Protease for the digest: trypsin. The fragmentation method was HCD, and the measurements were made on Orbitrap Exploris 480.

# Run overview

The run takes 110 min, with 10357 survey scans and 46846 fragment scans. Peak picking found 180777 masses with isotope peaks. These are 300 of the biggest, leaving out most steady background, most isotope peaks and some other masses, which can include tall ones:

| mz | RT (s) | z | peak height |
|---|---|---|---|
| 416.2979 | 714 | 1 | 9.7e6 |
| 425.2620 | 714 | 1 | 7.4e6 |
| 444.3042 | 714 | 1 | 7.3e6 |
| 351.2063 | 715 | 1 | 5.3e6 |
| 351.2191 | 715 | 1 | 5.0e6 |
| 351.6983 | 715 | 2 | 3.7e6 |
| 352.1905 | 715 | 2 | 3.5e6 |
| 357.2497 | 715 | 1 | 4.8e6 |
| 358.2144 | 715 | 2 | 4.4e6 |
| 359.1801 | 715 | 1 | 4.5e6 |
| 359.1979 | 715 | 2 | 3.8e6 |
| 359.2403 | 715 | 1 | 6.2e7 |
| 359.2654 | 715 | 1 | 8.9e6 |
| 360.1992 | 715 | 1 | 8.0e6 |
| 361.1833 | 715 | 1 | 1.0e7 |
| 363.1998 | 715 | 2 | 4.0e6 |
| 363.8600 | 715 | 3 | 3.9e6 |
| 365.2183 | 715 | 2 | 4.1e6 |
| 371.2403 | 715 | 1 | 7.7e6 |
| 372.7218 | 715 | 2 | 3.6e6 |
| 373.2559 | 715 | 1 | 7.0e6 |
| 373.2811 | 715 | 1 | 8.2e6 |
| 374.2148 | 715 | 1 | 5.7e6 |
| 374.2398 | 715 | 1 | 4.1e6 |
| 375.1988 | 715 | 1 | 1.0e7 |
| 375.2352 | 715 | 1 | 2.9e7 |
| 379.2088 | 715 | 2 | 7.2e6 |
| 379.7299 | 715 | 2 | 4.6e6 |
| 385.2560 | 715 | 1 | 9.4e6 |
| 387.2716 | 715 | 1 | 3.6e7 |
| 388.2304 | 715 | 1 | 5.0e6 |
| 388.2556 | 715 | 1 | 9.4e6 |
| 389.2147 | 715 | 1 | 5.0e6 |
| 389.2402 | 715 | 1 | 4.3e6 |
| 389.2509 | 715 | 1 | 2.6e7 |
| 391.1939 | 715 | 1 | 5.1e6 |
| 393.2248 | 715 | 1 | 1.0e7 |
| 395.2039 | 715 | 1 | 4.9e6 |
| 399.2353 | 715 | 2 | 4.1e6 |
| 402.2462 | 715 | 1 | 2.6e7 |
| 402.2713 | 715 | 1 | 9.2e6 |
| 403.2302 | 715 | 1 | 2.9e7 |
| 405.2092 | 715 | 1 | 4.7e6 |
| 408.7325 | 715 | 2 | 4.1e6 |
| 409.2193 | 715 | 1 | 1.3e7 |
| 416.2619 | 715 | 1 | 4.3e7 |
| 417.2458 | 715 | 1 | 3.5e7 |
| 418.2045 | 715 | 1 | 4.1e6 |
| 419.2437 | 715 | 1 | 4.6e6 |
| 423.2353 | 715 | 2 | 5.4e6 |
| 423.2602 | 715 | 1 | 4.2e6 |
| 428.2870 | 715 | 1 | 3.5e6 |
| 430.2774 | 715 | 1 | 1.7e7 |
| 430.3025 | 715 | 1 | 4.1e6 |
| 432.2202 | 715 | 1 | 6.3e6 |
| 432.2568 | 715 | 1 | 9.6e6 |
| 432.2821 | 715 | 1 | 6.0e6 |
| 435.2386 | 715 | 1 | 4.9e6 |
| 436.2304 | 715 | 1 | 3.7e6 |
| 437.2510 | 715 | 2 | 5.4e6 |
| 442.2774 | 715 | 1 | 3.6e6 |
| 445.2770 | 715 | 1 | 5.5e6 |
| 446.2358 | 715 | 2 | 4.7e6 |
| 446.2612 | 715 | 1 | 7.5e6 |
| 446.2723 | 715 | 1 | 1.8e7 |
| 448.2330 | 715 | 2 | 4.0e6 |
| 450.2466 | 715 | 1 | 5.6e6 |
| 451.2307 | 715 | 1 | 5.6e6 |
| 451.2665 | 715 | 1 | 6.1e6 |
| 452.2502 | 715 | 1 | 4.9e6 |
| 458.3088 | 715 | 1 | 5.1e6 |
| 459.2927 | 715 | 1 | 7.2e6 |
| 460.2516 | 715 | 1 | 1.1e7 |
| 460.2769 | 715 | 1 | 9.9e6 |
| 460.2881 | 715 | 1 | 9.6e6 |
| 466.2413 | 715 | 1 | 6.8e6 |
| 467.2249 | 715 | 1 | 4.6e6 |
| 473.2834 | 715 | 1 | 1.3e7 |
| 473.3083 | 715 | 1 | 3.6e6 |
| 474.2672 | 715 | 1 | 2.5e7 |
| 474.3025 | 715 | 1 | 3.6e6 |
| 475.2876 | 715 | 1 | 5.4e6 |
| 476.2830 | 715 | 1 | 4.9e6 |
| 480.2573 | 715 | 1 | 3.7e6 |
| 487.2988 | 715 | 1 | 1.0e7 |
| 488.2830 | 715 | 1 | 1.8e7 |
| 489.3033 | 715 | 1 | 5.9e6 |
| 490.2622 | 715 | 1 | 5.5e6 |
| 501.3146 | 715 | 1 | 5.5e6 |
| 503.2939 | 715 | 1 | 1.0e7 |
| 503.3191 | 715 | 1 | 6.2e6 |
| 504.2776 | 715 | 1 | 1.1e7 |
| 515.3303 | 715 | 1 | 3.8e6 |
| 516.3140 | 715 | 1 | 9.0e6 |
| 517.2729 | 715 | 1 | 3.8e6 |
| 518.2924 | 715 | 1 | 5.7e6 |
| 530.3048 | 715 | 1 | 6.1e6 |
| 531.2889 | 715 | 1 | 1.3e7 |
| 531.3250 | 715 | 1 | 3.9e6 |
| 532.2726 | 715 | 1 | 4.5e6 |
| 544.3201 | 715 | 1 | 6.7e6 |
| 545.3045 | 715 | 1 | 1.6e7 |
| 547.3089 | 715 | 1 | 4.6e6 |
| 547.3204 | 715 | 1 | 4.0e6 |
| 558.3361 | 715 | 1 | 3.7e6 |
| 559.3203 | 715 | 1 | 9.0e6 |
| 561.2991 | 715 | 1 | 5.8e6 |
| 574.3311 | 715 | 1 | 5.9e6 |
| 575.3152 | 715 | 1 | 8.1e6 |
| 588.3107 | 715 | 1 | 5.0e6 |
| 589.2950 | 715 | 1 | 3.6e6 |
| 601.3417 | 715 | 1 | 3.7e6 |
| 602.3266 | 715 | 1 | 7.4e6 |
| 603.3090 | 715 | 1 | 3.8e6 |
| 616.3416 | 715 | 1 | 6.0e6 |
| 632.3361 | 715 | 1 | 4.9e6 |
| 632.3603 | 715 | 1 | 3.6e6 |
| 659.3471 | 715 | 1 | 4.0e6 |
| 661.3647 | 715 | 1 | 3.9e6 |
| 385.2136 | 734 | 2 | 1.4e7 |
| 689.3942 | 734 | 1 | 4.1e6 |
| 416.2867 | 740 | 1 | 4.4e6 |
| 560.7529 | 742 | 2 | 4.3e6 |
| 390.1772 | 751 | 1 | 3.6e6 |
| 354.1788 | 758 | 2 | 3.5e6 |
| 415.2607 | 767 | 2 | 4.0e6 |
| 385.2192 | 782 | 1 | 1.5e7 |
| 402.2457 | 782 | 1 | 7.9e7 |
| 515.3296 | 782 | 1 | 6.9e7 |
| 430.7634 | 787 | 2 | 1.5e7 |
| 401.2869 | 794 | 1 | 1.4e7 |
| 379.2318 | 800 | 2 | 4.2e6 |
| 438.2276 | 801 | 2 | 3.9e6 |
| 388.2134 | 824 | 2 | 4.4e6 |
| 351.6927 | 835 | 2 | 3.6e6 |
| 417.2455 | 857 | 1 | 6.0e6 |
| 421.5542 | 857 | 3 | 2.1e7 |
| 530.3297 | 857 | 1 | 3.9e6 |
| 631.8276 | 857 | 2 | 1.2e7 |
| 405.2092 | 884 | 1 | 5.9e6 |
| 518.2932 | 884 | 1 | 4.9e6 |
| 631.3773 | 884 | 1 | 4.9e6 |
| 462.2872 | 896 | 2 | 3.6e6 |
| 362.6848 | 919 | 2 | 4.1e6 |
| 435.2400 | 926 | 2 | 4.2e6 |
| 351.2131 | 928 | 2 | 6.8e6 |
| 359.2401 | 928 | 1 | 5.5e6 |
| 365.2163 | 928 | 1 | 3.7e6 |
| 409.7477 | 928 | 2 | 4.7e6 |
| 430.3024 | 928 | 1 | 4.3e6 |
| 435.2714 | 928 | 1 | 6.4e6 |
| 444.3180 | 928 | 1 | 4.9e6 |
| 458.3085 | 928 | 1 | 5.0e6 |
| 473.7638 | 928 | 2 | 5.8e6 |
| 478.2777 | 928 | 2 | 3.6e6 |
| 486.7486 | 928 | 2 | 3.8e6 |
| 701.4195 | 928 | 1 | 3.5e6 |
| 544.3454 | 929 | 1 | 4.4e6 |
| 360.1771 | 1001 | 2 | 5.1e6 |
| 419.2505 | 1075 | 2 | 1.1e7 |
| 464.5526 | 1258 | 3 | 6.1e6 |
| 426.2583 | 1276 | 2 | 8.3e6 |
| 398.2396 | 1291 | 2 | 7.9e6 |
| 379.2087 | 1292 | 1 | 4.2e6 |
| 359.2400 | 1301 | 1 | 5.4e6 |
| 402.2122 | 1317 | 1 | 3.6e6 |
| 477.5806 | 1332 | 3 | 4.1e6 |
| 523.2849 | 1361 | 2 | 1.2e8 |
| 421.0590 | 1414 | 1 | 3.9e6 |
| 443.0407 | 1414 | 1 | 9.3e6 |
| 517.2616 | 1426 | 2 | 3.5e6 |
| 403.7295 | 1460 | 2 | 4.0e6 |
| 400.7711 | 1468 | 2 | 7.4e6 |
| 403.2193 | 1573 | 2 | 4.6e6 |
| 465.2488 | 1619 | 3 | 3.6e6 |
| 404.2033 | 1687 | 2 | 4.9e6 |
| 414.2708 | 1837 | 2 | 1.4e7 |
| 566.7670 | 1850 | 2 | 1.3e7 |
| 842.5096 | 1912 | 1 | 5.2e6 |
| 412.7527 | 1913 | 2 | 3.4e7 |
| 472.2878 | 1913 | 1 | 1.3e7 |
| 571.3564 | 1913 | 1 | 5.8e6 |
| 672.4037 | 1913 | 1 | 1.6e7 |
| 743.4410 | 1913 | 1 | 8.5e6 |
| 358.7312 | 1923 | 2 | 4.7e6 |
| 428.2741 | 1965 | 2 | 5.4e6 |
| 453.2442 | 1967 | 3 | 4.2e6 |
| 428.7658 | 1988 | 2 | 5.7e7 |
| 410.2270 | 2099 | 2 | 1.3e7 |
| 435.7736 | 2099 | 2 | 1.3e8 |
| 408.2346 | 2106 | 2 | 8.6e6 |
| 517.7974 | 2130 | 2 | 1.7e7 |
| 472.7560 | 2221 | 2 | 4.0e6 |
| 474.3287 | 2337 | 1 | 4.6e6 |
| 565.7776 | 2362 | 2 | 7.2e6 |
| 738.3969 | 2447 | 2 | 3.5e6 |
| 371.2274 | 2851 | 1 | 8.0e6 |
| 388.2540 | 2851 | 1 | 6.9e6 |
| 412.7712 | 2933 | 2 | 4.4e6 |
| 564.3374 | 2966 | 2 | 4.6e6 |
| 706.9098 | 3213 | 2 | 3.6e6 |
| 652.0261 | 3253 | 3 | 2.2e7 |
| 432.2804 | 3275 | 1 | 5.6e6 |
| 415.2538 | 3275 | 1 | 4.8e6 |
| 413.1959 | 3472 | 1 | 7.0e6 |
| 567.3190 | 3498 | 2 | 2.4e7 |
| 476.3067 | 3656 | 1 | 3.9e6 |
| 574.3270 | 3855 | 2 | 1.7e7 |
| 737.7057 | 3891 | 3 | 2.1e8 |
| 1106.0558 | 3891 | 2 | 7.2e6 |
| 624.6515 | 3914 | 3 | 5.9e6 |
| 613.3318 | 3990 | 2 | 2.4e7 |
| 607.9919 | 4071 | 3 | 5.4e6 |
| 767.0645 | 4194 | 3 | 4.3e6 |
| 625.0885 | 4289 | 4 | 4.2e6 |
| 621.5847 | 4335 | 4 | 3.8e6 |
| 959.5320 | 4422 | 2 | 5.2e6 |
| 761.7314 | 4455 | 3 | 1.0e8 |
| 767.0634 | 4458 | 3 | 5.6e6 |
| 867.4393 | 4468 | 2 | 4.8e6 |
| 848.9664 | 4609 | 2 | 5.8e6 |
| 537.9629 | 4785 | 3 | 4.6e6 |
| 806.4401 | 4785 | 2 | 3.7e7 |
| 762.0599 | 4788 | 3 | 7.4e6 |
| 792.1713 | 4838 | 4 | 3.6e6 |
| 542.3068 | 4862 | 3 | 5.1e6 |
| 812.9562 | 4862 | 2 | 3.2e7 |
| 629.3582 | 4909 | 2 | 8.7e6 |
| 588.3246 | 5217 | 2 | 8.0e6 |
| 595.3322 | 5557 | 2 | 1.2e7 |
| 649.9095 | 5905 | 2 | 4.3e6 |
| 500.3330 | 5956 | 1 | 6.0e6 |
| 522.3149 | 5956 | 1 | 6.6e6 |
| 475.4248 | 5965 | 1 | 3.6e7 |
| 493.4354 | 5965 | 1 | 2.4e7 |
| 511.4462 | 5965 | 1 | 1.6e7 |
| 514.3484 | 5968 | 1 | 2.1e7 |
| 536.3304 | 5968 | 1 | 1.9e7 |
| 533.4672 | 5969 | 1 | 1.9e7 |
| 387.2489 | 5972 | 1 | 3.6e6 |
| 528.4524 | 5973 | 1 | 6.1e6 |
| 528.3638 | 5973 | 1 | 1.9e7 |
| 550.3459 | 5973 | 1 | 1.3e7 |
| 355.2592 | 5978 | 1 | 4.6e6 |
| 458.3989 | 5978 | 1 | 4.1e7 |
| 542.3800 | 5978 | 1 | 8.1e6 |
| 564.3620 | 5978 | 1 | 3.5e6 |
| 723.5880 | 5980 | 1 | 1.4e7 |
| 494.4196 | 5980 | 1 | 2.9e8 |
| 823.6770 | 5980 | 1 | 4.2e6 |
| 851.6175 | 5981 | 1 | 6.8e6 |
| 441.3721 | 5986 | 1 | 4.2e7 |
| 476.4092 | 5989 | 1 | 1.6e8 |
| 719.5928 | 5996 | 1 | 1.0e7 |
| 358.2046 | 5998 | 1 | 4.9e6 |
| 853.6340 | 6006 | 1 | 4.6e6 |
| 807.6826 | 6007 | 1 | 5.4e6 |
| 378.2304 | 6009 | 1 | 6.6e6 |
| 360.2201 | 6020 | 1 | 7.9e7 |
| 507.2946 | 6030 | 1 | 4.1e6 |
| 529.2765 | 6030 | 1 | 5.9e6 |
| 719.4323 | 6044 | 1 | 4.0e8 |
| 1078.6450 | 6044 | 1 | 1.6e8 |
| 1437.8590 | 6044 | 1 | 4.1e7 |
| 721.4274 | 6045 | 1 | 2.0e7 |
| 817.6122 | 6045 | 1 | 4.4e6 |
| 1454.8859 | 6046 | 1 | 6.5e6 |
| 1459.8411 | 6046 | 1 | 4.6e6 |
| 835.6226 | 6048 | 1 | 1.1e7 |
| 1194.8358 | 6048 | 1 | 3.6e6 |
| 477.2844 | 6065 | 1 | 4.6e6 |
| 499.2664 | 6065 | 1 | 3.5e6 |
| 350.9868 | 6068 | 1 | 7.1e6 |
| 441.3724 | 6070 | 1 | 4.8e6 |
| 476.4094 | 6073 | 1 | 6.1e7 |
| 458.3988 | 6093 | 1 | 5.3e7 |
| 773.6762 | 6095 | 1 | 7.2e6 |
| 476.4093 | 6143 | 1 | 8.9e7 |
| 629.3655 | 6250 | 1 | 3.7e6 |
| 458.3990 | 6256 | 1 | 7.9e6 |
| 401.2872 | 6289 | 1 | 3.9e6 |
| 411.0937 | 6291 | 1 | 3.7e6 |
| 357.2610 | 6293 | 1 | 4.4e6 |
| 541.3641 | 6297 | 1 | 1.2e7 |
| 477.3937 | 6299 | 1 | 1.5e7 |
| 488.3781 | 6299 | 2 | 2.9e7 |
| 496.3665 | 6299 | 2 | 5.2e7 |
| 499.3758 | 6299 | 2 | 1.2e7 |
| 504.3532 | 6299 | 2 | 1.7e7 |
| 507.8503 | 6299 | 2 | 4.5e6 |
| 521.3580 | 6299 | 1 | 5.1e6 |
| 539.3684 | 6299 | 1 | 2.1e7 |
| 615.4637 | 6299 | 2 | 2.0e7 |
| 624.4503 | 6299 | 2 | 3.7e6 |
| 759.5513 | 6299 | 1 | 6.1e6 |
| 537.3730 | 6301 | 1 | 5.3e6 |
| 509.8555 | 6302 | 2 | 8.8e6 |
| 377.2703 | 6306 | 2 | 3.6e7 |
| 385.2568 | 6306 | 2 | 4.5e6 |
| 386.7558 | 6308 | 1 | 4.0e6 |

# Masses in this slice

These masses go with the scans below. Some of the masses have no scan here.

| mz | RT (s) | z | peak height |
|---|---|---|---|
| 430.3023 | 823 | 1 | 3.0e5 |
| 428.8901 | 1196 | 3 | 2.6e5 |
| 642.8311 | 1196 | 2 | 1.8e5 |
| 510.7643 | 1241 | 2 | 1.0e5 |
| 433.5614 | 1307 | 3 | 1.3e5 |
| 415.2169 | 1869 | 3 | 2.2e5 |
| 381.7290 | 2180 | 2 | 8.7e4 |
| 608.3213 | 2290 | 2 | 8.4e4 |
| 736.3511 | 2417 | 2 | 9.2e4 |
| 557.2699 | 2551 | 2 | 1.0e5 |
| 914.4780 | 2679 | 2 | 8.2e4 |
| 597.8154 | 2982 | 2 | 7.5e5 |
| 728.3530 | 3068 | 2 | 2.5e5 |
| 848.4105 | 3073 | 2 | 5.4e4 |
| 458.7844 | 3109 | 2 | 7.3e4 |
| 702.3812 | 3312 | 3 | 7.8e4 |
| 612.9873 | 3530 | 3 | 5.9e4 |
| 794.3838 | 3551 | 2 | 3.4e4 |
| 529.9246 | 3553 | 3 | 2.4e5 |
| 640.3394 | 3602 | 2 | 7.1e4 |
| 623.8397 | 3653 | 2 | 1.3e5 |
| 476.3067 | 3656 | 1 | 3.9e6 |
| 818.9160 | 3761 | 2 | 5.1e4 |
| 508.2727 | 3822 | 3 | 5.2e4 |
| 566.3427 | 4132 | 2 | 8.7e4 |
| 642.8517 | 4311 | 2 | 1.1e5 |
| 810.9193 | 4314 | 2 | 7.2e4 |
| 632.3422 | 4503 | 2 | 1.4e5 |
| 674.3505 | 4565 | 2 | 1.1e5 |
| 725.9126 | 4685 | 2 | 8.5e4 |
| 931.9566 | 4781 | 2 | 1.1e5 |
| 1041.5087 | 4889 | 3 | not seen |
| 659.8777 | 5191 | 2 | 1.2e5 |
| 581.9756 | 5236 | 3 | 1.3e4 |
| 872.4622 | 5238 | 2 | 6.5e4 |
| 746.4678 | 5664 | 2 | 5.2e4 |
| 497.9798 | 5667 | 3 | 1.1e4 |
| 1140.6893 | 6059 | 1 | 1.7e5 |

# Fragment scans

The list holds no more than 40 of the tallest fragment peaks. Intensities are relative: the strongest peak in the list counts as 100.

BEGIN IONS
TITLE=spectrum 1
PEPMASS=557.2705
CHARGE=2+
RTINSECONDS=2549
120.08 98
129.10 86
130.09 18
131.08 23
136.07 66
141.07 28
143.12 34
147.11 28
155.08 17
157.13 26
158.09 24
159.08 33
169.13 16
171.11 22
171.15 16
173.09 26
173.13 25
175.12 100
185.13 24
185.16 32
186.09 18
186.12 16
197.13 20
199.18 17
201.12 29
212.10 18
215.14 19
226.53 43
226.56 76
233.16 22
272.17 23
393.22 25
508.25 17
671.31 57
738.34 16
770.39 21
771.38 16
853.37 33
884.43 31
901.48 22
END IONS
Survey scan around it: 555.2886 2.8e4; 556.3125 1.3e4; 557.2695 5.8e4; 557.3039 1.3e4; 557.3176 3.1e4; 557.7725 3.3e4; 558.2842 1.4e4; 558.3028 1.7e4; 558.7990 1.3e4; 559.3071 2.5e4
Fragment matches: 120.08 F immonium; 131.08 a2; 136.07 Y immonium; 141.07 b2-H2O; 155.08 TA-H2O internal; 158.09 y1-NH3; 159.08 b2; 173.09 TA internal; 175.12 y1; 186.09 AN internal; 212.10 b3-H2O; 393.22 y3; 508.25 y4; 671.31 y5; 770.39 y6; 884.43 y7
Candidates:
1) GTANVYDFAR, probability 99%

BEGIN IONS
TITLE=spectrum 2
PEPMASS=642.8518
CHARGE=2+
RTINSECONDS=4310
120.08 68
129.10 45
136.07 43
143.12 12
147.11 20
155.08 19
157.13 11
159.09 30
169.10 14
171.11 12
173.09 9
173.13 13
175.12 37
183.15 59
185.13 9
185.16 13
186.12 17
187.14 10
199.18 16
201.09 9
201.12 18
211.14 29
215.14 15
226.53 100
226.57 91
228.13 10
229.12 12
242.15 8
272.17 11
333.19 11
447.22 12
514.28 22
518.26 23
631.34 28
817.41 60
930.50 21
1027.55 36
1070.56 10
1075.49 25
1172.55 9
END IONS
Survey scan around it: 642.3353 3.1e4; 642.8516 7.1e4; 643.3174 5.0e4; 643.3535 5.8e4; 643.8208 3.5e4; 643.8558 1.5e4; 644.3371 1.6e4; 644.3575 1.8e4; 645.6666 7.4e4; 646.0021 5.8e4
Fragment matches: 129.10 y1-H2O; 147.11 y1; 159.09 W immonium; 242.15 IAG internal; 447.22 y5; 514.28 y10++; 518.26 y6; 631.34 y7; 817.41 y8; 930.50 y9; 1027.55 y10
Candidates:
1) SGIPLWIAGGGEK, probability 99%

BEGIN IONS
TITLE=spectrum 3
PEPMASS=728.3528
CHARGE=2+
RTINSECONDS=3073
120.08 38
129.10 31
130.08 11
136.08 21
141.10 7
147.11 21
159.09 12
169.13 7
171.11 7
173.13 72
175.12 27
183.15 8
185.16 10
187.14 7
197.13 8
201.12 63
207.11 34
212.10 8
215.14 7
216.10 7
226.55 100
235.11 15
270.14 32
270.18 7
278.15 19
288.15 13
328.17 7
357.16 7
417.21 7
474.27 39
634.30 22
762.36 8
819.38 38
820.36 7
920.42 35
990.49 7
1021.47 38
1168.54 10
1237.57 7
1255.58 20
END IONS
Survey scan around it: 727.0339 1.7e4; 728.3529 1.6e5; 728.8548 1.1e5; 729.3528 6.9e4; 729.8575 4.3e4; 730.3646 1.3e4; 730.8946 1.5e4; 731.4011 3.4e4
Fragment matches: 120.08 F immonium; 129.10 y1-H2O; 130.08 y1-NH3; 147.11 y1; 169.13 PV-CO internal; 173.13 a2; 197.13 PV internal; 201.12 b2; 207.11 SF-CO internal; 235.11 SF internal; 270.14 b3-H2O; 278.15 y2; 288.15 b3; 328.17 PVM internal; 357.16 C[Carbamidomethyl]PV internal; 417.21 b4-H2O; 474.27 y4; 634.30 y5; 762.36 y6; 819.38 y7; 920.42 y8; 1021.47 y9; 1168.54 y10; 1237.57 y11-H2O; 1255.58 y11
Candidates:
1) SLSFTTGQC[Carbamidomethyl]PVMK, probability 99%

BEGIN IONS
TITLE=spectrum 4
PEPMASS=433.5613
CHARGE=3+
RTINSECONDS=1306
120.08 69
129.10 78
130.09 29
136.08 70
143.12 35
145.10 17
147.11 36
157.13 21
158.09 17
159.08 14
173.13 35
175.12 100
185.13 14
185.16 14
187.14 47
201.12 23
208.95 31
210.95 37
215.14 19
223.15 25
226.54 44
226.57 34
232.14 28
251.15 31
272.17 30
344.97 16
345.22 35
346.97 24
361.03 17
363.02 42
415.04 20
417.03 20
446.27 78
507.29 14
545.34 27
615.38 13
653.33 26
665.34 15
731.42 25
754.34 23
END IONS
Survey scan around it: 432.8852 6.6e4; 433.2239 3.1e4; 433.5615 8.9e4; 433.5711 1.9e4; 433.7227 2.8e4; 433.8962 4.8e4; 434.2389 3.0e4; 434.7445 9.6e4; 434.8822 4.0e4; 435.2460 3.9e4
Fragment matches: none made
Candidates: unassigned

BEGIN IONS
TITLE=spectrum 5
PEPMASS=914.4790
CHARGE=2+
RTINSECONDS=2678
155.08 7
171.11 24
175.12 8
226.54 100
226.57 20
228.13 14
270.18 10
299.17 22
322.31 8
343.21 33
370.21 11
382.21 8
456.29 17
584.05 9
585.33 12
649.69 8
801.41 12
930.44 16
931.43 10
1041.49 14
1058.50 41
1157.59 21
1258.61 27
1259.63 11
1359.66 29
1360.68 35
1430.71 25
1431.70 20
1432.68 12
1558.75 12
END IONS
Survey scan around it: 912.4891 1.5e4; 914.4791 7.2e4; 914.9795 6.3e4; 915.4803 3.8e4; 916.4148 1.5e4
Fragment matches: 171.11 b2; 175.12 y1; 228.13 VQ internal; 270.18 b3; 299.17 AVQ internal; 343.21 y3; 456.29 y4; 585.33 y5; 801.41 y7; 930.44 y8; 1041.49 y9-NH3; 1058.50 y9; 1157.59 y10; 1258.61 y11; 1359.66 y12; 1430.71 y13; 1558.75 y14
Candidates:
1) VAVQATTVQETDELPAR, probability 99%

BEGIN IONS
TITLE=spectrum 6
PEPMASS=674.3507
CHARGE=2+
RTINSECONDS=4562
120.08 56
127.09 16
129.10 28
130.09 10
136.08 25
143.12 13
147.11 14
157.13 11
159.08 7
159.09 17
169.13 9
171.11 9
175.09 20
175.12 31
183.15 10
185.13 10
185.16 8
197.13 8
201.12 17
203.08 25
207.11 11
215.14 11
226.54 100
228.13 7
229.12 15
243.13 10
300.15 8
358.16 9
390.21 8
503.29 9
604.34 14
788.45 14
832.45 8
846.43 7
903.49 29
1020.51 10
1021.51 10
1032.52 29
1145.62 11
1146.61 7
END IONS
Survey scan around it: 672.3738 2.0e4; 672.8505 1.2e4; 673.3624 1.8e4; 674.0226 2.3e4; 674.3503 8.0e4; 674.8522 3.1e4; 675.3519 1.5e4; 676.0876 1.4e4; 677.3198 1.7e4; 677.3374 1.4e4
Fragment matches: 175.09 a2; 175.12 y1; 203.08 b2; 300.15 DIA internal; 358.16 LED internal; 390.21 y4; 503.29 y5; 604.34 y6; 788.45 y8; 903.49 y9; 1032.52 y10; 1145.62 y11
Candidates:
1) AMLEDIATLTGGR, probability 99%

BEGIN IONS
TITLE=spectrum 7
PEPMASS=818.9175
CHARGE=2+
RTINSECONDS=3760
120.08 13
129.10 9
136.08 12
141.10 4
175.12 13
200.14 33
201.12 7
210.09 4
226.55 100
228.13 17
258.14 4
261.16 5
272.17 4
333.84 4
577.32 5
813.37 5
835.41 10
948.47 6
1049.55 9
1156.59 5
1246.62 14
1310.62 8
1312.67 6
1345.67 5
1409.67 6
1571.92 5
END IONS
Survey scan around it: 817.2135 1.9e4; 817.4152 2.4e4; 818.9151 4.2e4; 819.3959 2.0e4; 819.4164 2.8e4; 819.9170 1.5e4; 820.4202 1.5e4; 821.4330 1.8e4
Fragment matches: 175.12 y1; 200.14 a2; 228.13 b2; 577.32 y5; 835.41 y7; 1049.55 y9; 1246.62 y12-CH4SO; 1310.62 y12; 1409.67 y13
Candidates:
1) NIVGGM[Oxidation]TLEETLTSR, probability 90%

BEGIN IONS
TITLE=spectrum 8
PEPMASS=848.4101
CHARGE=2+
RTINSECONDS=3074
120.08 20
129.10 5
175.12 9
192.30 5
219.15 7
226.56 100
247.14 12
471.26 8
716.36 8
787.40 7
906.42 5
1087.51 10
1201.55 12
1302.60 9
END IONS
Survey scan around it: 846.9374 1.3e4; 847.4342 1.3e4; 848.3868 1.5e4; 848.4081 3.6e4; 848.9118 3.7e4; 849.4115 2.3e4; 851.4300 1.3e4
Fragment matches: 120.08 F immonium; 175.12 y1; 219.15 a2; 247.14 b2; 716.36 y6; 787.40 y7; 1087.51 y11; 1201.55 y12; 1302.60 y13
Candidates:
1) VFFTNGGADANENAIR, probability 90%

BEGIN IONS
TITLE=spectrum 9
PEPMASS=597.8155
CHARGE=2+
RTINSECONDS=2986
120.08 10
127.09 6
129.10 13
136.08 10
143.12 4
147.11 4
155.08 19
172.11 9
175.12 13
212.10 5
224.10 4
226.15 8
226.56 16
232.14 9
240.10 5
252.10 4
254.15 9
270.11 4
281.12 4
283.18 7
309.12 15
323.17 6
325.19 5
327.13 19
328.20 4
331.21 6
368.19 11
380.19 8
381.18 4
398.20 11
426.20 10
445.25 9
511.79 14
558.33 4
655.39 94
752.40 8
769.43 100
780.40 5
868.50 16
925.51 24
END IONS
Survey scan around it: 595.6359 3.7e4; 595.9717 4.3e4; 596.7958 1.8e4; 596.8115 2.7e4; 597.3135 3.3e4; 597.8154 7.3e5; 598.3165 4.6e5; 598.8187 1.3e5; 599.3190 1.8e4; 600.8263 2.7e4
Fragment matches: 127.09 GP-CO internal; 155.08 GP internal; 175.12 y1; 212.10 NP internal; 232.14 y2; 252.10 b3-H2O; 254.15 PGV internal; 270.11 b3; 309.12 b4-H2O; 325.19 NPL internal; 327.13 b4; 328.20 y6++; 331.21 y3; 368.19 PGVN internal; 398.20 a5; 426.20 b5; 445.25 y4; 511.79 y10++; 558.33 y5; 655.39 y6; 752.40 y7-NH3; 769.43 y7; 868.50 y8; 925.51 y9
Candidates:
1) DGPGVNPLNVGR, probability 99%

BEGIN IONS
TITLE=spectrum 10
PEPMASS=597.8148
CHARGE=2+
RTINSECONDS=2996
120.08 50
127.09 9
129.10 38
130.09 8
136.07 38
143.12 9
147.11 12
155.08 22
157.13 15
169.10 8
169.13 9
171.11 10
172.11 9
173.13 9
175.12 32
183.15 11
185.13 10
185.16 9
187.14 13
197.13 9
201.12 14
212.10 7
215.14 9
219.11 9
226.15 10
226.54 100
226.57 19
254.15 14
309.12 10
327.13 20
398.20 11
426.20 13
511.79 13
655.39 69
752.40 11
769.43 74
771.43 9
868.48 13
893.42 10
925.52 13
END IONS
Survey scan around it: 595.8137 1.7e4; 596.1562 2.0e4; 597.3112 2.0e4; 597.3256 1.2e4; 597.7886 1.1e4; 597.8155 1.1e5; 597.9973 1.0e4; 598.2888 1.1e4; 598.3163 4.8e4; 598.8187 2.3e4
Same precursor as scan 9 and at about the same time. Recurring here: that scan's b4, b5, y1, y6, y7, y8, y9 and y10++.
Fragment matches: 175.12 y1; 212.10 GPG internal; 254.15 PGV internal; 309.12 b4-H2O; 327.13 b4; 398.20 a5; 426.20 b5; 511.79 y10++; 655.39 y6; 752.40 y7-NH3; 769.43 y7; 868.48 y8; 925.52 y9
Candidates:
1) DGPGVNPLNVGR, probability 99%

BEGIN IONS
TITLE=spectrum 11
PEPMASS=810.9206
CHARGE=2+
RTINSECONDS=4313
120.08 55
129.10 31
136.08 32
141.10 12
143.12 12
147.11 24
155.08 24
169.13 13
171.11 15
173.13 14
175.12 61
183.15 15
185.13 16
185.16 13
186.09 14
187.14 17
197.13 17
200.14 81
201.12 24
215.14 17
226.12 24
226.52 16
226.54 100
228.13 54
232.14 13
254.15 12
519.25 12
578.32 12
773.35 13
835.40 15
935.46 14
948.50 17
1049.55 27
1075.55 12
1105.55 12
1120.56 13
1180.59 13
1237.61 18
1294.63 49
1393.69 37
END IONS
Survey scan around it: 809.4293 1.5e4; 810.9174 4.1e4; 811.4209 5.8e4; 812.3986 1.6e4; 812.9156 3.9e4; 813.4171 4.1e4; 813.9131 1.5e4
Relative to scan 7, the neutral mass is about 15.99 Da lighter. Recurring here: that scan's b2, y1, y7 and y9. Moved by the same mass: that scan's y12 to 1294.63, y13 to 1393.69.
Fragment matches: 175.12 y1; 200.14 a2; 228.13 b2; 835.40 y7; 948.50 y8; 1049.55 y9; 1180.59 y10; 1237.61 y11; 1294.63 y12; 1393.69 y13
Candidates:
1) NIVGGMTLEETLTSR, probability 99%

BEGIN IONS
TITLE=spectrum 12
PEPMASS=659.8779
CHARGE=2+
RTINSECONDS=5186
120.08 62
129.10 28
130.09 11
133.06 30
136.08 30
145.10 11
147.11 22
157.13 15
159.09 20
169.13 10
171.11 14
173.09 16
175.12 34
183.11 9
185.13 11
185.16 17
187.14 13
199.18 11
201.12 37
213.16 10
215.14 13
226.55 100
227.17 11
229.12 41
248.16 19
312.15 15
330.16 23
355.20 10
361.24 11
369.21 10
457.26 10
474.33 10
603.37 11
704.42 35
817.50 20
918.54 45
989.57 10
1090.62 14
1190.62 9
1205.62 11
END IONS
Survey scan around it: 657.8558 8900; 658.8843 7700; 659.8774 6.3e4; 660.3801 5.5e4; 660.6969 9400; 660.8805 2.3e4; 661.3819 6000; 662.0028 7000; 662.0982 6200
Fragment matches: 129.10 y1-H2O; 130.09 y1-NH3; 147.11 y1; 201.12 a2; 229.12 b2; 248.16 y2; 312.15 b3-H2O; 330.16 b3; 361.24 y3; 474.33 y4; 603.37 y5; 704.42 y6; 817.50 y7; 918.54 y8; 989.57 y9; 1090.62 y10
Candidates:
1) LDTATLTELLTK, probability 99%

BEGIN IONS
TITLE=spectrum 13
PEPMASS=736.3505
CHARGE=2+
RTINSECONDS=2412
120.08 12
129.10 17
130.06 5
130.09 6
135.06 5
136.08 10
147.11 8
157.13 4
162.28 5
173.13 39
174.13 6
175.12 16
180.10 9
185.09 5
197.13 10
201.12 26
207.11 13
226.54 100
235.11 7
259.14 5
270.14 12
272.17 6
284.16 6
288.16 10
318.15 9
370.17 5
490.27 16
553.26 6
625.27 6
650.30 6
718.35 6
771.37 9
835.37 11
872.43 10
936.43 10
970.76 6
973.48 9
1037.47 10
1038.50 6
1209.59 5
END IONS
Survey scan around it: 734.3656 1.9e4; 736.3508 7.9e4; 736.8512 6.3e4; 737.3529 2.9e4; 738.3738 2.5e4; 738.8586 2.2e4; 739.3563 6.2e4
Relative to scan 3, this peptide measures about 16.00 Da heavier. Recurring here: that scan's b2, b3 and y1. Moved by the same mass: scan 3's y4 to 490.27, y5 to 650.30, y7 to 835.37, y8 to 936.43, y9 to 1037.47.
Fragment matches: 120.08 F immonium; 129.10 y1-H2O; 130.09 y1-NH3; 147.11 y1; 173.13 a2; 201.12 b2; 270.14 b3-H2O; 288.16 b3; 490.27 y4; 650.30 y5; 771.37 y7-CH4SO; 835.37 y7; 872.43 y8-CH4SO; 936.43 y8; 973.48 y9-CH4SO; 1037.47 y9
Candidates:
1) SLSFTTGQC[Carbamidomethyl]PVM[Oxidation]K, probability 99%

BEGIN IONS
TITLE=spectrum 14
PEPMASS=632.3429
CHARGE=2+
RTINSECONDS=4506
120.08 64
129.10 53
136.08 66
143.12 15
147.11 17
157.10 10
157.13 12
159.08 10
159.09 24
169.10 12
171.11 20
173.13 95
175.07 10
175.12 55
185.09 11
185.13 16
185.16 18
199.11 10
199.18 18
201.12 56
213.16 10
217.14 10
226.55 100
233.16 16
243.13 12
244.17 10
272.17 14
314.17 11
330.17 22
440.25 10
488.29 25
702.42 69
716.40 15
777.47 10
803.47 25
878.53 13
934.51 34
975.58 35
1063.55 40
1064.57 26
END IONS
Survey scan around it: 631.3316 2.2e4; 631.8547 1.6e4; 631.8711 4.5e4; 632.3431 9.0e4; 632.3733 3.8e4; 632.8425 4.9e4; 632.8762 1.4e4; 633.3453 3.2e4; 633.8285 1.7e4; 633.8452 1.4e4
Fragment matches: 120.08 F immonium; 143.12 VA-CO internal; 171.11 VA internal; 173.13 a2; 175.12 y1; 185.16 IV-CO internal; 199.11 TP internal; 201.12 b2; 213.16 IV internal; 243.13 LE internal; 330.17 b3; 702.42 y6; 803.47 y7; 934.51 y8; 1063.55 y9
Candidates:
1) SLEMTPFIVAR, probability 99%

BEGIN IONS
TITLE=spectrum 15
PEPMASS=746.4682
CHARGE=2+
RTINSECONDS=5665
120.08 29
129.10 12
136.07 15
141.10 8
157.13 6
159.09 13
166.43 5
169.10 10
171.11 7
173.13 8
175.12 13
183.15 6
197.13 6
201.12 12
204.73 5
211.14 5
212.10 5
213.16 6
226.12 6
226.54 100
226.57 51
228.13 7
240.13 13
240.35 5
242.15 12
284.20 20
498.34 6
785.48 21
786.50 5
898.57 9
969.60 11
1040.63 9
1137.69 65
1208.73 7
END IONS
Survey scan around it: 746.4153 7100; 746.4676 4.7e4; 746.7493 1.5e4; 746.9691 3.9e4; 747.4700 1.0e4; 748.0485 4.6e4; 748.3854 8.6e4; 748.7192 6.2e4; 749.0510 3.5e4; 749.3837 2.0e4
Fragment matches: 171.11 b2; 175.12 y1; 240.13 APA internal; 242.15 GLA internal; 284.20 b3; 498.34 y4; 785.48 y7; 898.57 y8; 969.60 y9; 1040.63 y10; 1137.69 y11; 1208.73 y12
Candidates:
1) LGLAPAAISLSILPR, probability 99%

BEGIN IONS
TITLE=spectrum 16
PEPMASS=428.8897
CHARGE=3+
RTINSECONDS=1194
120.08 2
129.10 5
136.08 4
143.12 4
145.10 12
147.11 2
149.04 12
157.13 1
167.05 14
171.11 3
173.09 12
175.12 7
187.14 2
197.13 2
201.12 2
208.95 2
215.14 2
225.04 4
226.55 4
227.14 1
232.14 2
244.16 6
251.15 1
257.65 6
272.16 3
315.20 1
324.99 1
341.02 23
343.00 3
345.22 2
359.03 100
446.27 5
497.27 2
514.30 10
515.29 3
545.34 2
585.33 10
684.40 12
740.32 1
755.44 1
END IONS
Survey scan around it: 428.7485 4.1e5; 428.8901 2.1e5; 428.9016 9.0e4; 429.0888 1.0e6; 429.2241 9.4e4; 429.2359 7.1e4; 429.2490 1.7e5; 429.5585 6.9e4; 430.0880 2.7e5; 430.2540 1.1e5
Fragment matches: 175.12 y1; 232.14 y2; 251.15 b2; 345.22 y3; 446.27 y4; 545.34 y5; 740.32 b7
Candidates:
1) LHGSDTEVTIGR, probability 90%

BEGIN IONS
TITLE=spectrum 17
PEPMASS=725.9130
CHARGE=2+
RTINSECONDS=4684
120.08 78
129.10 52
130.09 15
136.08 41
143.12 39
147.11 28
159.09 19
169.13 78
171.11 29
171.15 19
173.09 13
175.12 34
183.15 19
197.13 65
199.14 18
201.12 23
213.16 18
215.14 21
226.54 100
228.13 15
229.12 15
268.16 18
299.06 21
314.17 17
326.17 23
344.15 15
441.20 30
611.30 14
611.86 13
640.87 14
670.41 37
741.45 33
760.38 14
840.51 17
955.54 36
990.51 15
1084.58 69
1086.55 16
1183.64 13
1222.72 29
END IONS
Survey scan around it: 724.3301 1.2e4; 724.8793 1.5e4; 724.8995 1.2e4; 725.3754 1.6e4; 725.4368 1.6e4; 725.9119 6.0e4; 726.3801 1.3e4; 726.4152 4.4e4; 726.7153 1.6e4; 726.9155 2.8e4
Fragment matches: 129.10 y1-H2O; 130.09 y1-NH3; 143.12 a2; 147.11 y1; 171.11 b2; 268.16 b3; 314.17 EAL internal; 326.17 PVE internal; 441.20 PVED internal; 611.30 b6; 640.87 y12++; 670.41 y6; 741.45 y7; 840.51 y8; 955.54 y9; 1084.58 y10; 1183.64 y11
Candidates:
1) GLPVEDVAPEALLK, probability 99%

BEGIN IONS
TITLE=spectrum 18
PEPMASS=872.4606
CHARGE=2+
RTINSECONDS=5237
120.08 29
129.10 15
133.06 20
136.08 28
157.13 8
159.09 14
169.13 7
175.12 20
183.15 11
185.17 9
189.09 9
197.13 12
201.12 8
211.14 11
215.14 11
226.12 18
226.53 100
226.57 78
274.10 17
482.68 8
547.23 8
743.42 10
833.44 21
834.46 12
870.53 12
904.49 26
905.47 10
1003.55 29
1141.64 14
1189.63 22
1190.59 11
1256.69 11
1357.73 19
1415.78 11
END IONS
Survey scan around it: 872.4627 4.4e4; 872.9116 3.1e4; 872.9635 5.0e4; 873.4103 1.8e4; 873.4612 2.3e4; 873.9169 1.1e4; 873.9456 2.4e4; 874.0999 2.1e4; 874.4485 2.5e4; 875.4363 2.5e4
Fragment matches: 175.12 y1; 189.09 a2; 274.10 b3; 870.53 y7; 1141.64 y10; 1256.69 y11; 1357.73 y12
Candidates:
1) SEGLTDGDVLLLENIR, probability 90%

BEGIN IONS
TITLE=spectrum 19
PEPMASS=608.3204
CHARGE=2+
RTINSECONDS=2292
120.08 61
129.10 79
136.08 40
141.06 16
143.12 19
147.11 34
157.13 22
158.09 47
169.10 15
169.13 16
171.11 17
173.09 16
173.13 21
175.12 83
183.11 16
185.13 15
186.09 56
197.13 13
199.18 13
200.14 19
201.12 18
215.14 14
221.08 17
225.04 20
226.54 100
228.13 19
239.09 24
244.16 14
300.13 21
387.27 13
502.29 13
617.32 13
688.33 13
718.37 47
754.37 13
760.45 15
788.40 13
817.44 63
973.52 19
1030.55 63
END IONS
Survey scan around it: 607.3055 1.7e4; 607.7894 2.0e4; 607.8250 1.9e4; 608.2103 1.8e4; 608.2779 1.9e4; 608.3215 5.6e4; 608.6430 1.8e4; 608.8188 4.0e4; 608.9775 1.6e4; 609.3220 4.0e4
Fragment matches: 158.09 a2; 175.12 y1; 186.09 b2; 300.13 b4; 387.27 y3; 502.29 y4; 617.32 y5; 718.37 y6; 817.44 y7; 973.52 y9; 1030.55 y10
Candidates:
1) NAGGVVTDDVIR, probability 99%

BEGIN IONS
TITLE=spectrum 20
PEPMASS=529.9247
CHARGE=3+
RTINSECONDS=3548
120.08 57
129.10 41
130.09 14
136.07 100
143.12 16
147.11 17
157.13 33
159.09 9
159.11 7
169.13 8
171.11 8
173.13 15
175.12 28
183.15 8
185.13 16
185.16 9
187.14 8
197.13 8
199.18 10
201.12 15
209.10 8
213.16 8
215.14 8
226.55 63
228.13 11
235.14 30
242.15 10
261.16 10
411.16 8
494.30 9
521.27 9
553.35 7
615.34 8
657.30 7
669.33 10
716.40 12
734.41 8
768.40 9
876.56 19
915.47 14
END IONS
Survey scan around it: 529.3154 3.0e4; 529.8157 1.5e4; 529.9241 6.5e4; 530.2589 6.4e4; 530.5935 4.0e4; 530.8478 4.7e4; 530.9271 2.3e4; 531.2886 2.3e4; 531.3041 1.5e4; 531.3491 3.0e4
Fragment matches: 120.08 F immonium; 129.10 y1-H2O; 130.09 y1-NH3; 136.07 Y immonium; 147.11 y1; 235.14 a2; 261.16 y2; 411.16 SDAH internal; 669.33 y5; 768.40 y6; 915.47 y7
Candidates:
1) VYSDAHFVFFNNK, probability 90%

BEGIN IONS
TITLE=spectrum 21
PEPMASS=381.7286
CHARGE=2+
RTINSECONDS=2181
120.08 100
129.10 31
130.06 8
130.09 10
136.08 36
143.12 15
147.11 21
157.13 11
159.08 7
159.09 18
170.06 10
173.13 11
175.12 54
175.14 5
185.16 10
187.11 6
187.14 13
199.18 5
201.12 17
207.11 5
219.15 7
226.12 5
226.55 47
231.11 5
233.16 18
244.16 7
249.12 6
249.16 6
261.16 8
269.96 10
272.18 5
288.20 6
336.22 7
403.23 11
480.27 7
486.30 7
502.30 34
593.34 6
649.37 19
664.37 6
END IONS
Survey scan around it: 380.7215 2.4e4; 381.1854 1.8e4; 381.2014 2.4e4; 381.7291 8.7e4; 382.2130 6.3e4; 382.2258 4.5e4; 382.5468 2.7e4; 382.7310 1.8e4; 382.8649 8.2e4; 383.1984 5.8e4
Fragment matches: none made
Candidates: no peptide assigned

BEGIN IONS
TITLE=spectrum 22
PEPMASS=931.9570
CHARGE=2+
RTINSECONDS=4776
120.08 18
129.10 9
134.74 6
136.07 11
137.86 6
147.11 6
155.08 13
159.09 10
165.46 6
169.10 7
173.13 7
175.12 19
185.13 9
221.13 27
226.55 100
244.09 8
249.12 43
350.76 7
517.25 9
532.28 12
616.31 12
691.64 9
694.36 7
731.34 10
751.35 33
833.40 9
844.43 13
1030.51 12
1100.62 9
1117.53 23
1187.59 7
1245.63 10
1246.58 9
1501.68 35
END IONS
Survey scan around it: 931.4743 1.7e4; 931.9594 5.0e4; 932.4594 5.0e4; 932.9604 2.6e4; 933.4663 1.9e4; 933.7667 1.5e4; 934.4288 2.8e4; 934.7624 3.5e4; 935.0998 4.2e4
Fragment matches: 120.08 F immonium; 155.08 PG internal; 159.09 W immonium; 175.12 y1; 221.13 a2; 249.12 b2; 517.25 y4; 616.31 y5; 731.34 y6; 751.35 y13++; 833.40 b8; 844.43 y7; 1030.51 y8; 1117.53 y9; 1246.58 y10; 1501.68 y13
Candidates:
1) TFIPGTESWLDVNNNR, probability 99%

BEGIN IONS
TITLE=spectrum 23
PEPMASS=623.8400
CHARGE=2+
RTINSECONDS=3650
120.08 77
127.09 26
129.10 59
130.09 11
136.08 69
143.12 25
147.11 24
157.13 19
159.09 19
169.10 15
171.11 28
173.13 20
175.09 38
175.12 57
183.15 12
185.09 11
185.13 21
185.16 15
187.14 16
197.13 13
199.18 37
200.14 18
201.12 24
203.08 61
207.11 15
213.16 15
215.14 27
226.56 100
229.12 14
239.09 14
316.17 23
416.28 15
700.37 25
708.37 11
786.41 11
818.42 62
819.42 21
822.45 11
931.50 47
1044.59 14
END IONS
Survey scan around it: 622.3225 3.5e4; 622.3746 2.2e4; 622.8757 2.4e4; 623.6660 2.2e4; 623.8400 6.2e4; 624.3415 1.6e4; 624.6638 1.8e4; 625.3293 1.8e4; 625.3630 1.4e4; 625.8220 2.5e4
Fragment matches: 129.10 y1-H2O; 130.09 y1-NH3; 147.11 y1; 175.09 a2; 203.08 b2; 316.17 b3; 416.28 y4; 818.42 y8; 931.50 y9; 1044.59 y10
Candidates:
1) AMILGETDGLVK, probability 90%

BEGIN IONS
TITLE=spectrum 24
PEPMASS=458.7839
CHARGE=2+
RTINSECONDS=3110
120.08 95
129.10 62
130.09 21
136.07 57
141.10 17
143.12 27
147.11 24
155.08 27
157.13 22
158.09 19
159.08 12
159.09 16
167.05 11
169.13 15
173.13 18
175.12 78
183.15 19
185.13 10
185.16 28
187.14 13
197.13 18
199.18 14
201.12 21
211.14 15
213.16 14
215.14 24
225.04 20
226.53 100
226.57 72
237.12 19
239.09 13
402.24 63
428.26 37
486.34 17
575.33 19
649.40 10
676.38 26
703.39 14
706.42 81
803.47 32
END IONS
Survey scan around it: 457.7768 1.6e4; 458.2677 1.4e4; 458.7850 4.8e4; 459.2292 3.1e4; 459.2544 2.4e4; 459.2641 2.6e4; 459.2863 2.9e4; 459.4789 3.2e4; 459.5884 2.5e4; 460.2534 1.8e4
Fragment matches: 136.07 Y immonium; 158.09 y1-NH3; 175.12 y1; 183.15 a2; 211.14 b2; 402.24 y7++; 486.34 y4; 649.40 y5; 706.42 y6; 803.47 y7
Candidates:
1) LPGYVLVR, probability 65%
2) IPGYVLVR, probability 30%
The sequence fits with Ile and with Leu.

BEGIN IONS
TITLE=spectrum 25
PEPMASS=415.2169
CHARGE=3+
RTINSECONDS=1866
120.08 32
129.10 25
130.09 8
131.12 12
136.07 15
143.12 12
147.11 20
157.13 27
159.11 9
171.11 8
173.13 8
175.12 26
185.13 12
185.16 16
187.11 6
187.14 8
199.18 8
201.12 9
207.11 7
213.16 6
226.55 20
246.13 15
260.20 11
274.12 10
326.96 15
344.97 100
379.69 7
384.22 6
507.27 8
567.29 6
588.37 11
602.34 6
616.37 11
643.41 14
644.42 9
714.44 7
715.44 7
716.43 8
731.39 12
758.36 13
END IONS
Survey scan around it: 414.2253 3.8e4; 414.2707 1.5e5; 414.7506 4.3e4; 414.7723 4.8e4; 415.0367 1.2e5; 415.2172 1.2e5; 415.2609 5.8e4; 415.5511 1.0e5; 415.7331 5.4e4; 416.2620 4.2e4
Fragment matches: 120.08 F immonium; 175.12 y1; 246.13 a2; 274.12 b2; 379.69 y6++; 507.27 y4; 758.36 y6
Candidates:
1) IC[Carbamidomethyl]LVNHFQGR, probability 80%
2) something unlisted, probability 20%

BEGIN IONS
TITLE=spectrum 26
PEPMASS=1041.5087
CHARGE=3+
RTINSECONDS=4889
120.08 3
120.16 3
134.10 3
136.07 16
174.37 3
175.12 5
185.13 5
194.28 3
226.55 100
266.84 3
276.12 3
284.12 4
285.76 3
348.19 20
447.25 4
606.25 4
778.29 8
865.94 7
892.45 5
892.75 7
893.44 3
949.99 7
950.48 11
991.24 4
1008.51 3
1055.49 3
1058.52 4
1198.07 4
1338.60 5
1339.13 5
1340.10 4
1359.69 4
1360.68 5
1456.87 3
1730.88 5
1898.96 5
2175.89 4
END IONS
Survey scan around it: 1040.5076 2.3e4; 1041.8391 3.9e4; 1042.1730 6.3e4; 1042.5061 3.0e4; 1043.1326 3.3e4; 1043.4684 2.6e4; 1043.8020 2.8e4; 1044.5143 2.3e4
Fragment matches: 120.08 F immonium; 136.07 Y immonium; 175.12 y1; 185.13 b2; 284.12 PAD internal; 348.19 b3; 447.25 b4; 865.94 y16++; 892.45 y8; 949.99 y18++; 950.48 y18++ iso1; 1338.60 y25++; 1360.68 y12; 1730.88 y16; 1898.96 y18
Candidates:
1) AIYVPADDYTDPAPATTFAHLDATTELSR, probability 90%

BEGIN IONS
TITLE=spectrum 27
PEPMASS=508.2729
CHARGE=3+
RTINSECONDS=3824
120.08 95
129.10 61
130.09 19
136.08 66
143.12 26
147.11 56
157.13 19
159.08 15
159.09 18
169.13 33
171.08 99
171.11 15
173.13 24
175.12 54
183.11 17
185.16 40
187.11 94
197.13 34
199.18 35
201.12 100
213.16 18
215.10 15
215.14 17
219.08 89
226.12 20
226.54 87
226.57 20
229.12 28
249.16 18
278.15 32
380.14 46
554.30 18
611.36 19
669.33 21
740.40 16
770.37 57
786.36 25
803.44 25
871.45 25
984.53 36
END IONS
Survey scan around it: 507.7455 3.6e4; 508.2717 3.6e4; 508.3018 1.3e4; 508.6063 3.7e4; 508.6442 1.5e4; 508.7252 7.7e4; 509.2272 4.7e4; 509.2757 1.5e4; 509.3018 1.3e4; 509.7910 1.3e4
Fragment matches: 175.12 y1; 187.11 a2; 215.10 b2; 611.36 y5; 740.40 y6; 871.45 y7; 984.53 y8
Candidates:
1) DVGAPVLMEHVISR, probability 90%

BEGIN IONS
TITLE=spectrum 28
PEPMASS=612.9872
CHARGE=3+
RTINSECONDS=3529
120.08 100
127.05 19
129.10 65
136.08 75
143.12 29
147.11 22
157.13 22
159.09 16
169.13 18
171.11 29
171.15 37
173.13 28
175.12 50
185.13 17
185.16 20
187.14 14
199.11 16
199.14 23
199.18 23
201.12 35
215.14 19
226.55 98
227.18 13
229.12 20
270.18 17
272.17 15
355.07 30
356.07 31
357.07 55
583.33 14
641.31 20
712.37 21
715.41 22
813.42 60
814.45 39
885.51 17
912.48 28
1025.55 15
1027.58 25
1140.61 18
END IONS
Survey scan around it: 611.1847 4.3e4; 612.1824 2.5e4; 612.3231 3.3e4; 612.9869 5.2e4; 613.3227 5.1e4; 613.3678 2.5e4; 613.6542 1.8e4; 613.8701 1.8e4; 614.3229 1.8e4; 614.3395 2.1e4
Fragment matches: 175.12 y1; 583.33 y5; 712.37 y6; 813.42 y7
Candidates:
1) GNPTVEVDIVTETGLHR, probability 90%

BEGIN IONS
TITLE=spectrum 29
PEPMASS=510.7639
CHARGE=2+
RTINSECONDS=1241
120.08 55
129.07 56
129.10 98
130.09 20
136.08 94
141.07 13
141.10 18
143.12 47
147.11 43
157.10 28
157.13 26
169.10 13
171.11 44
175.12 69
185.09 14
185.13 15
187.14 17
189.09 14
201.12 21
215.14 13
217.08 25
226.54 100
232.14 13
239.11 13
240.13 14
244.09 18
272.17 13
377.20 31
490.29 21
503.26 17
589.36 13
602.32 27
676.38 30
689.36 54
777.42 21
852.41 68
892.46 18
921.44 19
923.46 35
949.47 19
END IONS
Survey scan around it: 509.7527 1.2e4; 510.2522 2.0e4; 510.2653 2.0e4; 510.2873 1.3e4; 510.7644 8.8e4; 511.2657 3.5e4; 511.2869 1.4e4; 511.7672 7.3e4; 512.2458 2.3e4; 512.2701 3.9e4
Fragment matches: 129.07 b2; 129.10 y1-H2O; 130.09 y1-NH3; 147.11 y1; 244.09 b3; 377.20 y3; 490.29 y4; 589.36 y5; 676.38 y6; 777.42 y7; 892.46 y8; 949.47 y9
Candidates:
1) AGDTSVLTEK, probability 99%

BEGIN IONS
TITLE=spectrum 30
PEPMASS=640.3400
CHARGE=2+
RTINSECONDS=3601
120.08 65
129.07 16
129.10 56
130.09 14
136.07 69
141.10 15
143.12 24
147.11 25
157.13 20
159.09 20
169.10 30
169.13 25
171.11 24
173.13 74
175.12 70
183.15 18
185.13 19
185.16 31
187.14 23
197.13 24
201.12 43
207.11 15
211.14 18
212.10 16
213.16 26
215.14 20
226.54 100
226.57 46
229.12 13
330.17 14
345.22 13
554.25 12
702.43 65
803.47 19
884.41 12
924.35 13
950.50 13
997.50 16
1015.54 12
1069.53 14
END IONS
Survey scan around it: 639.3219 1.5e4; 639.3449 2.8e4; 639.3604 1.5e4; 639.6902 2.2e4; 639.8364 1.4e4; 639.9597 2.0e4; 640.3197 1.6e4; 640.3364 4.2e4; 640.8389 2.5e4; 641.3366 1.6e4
Relative to scan 14, this peptide measures about 15.99 Da heavier. Shared peaks include scan 14's b2, b3, y1, y6 and y7. Moved by the same mass: that scan's y8 to 950.50.
Fragment matches: 120.08 F immonium; 173.13 a2; 175.12 y1; 201.12 b2; 330.17 b3; 345.22 y3; 702.43 y6; 803.47 y7; 950.50 y8
Candidates:
1) SLEM[Oxidation]TPFIVAR, probability 99%

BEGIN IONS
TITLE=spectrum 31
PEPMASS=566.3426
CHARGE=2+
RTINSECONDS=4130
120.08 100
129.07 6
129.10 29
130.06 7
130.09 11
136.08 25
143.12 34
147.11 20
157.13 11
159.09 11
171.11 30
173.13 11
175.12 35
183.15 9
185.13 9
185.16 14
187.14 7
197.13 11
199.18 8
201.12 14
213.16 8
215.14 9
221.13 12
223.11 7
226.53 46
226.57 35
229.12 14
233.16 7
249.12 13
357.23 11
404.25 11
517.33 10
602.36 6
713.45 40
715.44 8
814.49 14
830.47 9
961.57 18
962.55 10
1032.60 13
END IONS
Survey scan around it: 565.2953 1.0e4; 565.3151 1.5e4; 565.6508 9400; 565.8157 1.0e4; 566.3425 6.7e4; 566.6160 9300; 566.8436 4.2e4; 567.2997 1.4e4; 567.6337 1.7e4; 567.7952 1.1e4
Fragment matches: none made
Candidates: unassigned

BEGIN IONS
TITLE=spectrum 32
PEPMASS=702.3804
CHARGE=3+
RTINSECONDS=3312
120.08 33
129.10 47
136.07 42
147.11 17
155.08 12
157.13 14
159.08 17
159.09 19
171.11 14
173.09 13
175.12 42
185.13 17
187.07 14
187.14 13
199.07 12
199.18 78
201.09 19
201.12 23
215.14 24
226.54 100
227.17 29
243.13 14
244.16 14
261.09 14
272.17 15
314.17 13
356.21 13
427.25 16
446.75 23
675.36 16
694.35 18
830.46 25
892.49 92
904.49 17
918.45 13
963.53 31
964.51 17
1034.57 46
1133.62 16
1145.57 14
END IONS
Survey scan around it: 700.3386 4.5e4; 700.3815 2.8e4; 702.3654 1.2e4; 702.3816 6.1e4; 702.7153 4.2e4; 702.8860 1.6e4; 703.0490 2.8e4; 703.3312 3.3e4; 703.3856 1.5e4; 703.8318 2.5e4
Fragment matches: 157.13 AL-CO internal; 171.11 AV internal; 173.09 EA-CO internal; 175.12 y1; 185.13 AL internal; 187.14 LT-CO internal; 199.18 a2; 201.09 EA internal; 215.14 LT internal; 227.17 b2; 243.13 IE internal; 272.17 y2; 314.17 IEA internal; 356.21 b3; 427.25 b4; 446.75 y8++; 675.36 y13++; 892.49 y8; 963.53 y9; 1034.57 y10; 1133.62 y11
Candidates:
1) IIEAVETESVAAPALTHTPR, probability 99%

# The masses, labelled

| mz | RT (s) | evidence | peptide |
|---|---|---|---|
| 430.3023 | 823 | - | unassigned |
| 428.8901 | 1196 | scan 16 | LHGSDTEVTIGR |
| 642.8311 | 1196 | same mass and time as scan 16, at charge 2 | LHGSDTEVTIGR |
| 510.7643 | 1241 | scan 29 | AGDTSVLTEK |
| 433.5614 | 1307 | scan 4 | unassigned |
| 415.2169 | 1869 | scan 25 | IC[Carbamidomethyl]LVNHFQGR (uncertain) |
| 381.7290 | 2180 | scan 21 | unassigned |
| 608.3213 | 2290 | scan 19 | NAGGVVTDDVIR |
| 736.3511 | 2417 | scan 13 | SLSFTTGQC[Carbamidomethyl]PVM[Oxidation]K |
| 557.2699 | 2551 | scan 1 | GTANVYDFAR |
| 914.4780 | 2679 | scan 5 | VAVQATTVQETDELPAR |
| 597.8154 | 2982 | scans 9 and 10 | DGPGVNPLNVGR |
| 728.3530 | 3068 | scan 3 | SLSFTTGQC[Carbamidomethyl]PVMK |
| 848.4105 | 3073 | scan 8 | VFFTNGGADANENAIR |
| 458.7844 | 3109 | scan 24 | LPGYVLVR (I or L uncertain) |
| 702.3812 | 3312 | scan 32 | IIEAVETESVAAPALTHTPR |
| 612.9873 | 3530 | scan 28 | GNPTVEVDIVTETGLHR |
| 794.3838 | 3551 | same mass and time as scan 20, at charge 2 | VYSDAHFVFFNNK |
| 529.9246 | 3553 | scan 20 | VYSDAHFVFFNNK |
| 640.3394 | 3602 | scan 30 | SLEM[Oxidation]TPFIVAR |
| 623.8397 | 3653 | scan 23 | AMILGETDGLVK |
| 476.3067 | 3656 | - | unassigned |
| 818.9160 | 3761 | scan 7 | NIVGGM[Oxidation]TLEETLTSR |
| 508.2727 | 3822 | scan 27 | DVGAPVLMEHVISR |
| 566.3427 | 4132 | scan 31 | unassigned |
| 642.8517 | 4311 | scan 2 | SGIPLWIAGGGEK |
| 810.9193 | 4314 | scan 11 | NIVGGMTLEETLTSR |
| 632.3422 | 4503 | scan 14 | SLEMTPFIVAR |
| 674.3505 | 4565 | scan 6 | AMLEDIATLTGGR |
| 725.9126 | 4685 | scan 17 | GLPVEDVAPEALLK |
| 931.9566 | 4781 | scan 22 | TFIPGTESWLDVNNNR |
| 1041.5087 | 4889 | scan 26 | AIYVPADDYTDPAPATTFAHLDATTELSR |
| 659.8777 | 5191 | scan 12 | LDTATLTELLTK |
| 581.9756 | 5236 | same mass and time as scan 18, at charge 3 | SEGLTDGDVLLLENIR |
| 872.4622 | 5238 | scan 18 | SEGLTDGDVLLLENIR |
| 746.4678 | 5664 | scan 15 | LGLAPAAISLSILPR |
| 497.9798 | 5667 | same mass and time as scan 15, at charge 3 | LGLAPAAISLSILPR |
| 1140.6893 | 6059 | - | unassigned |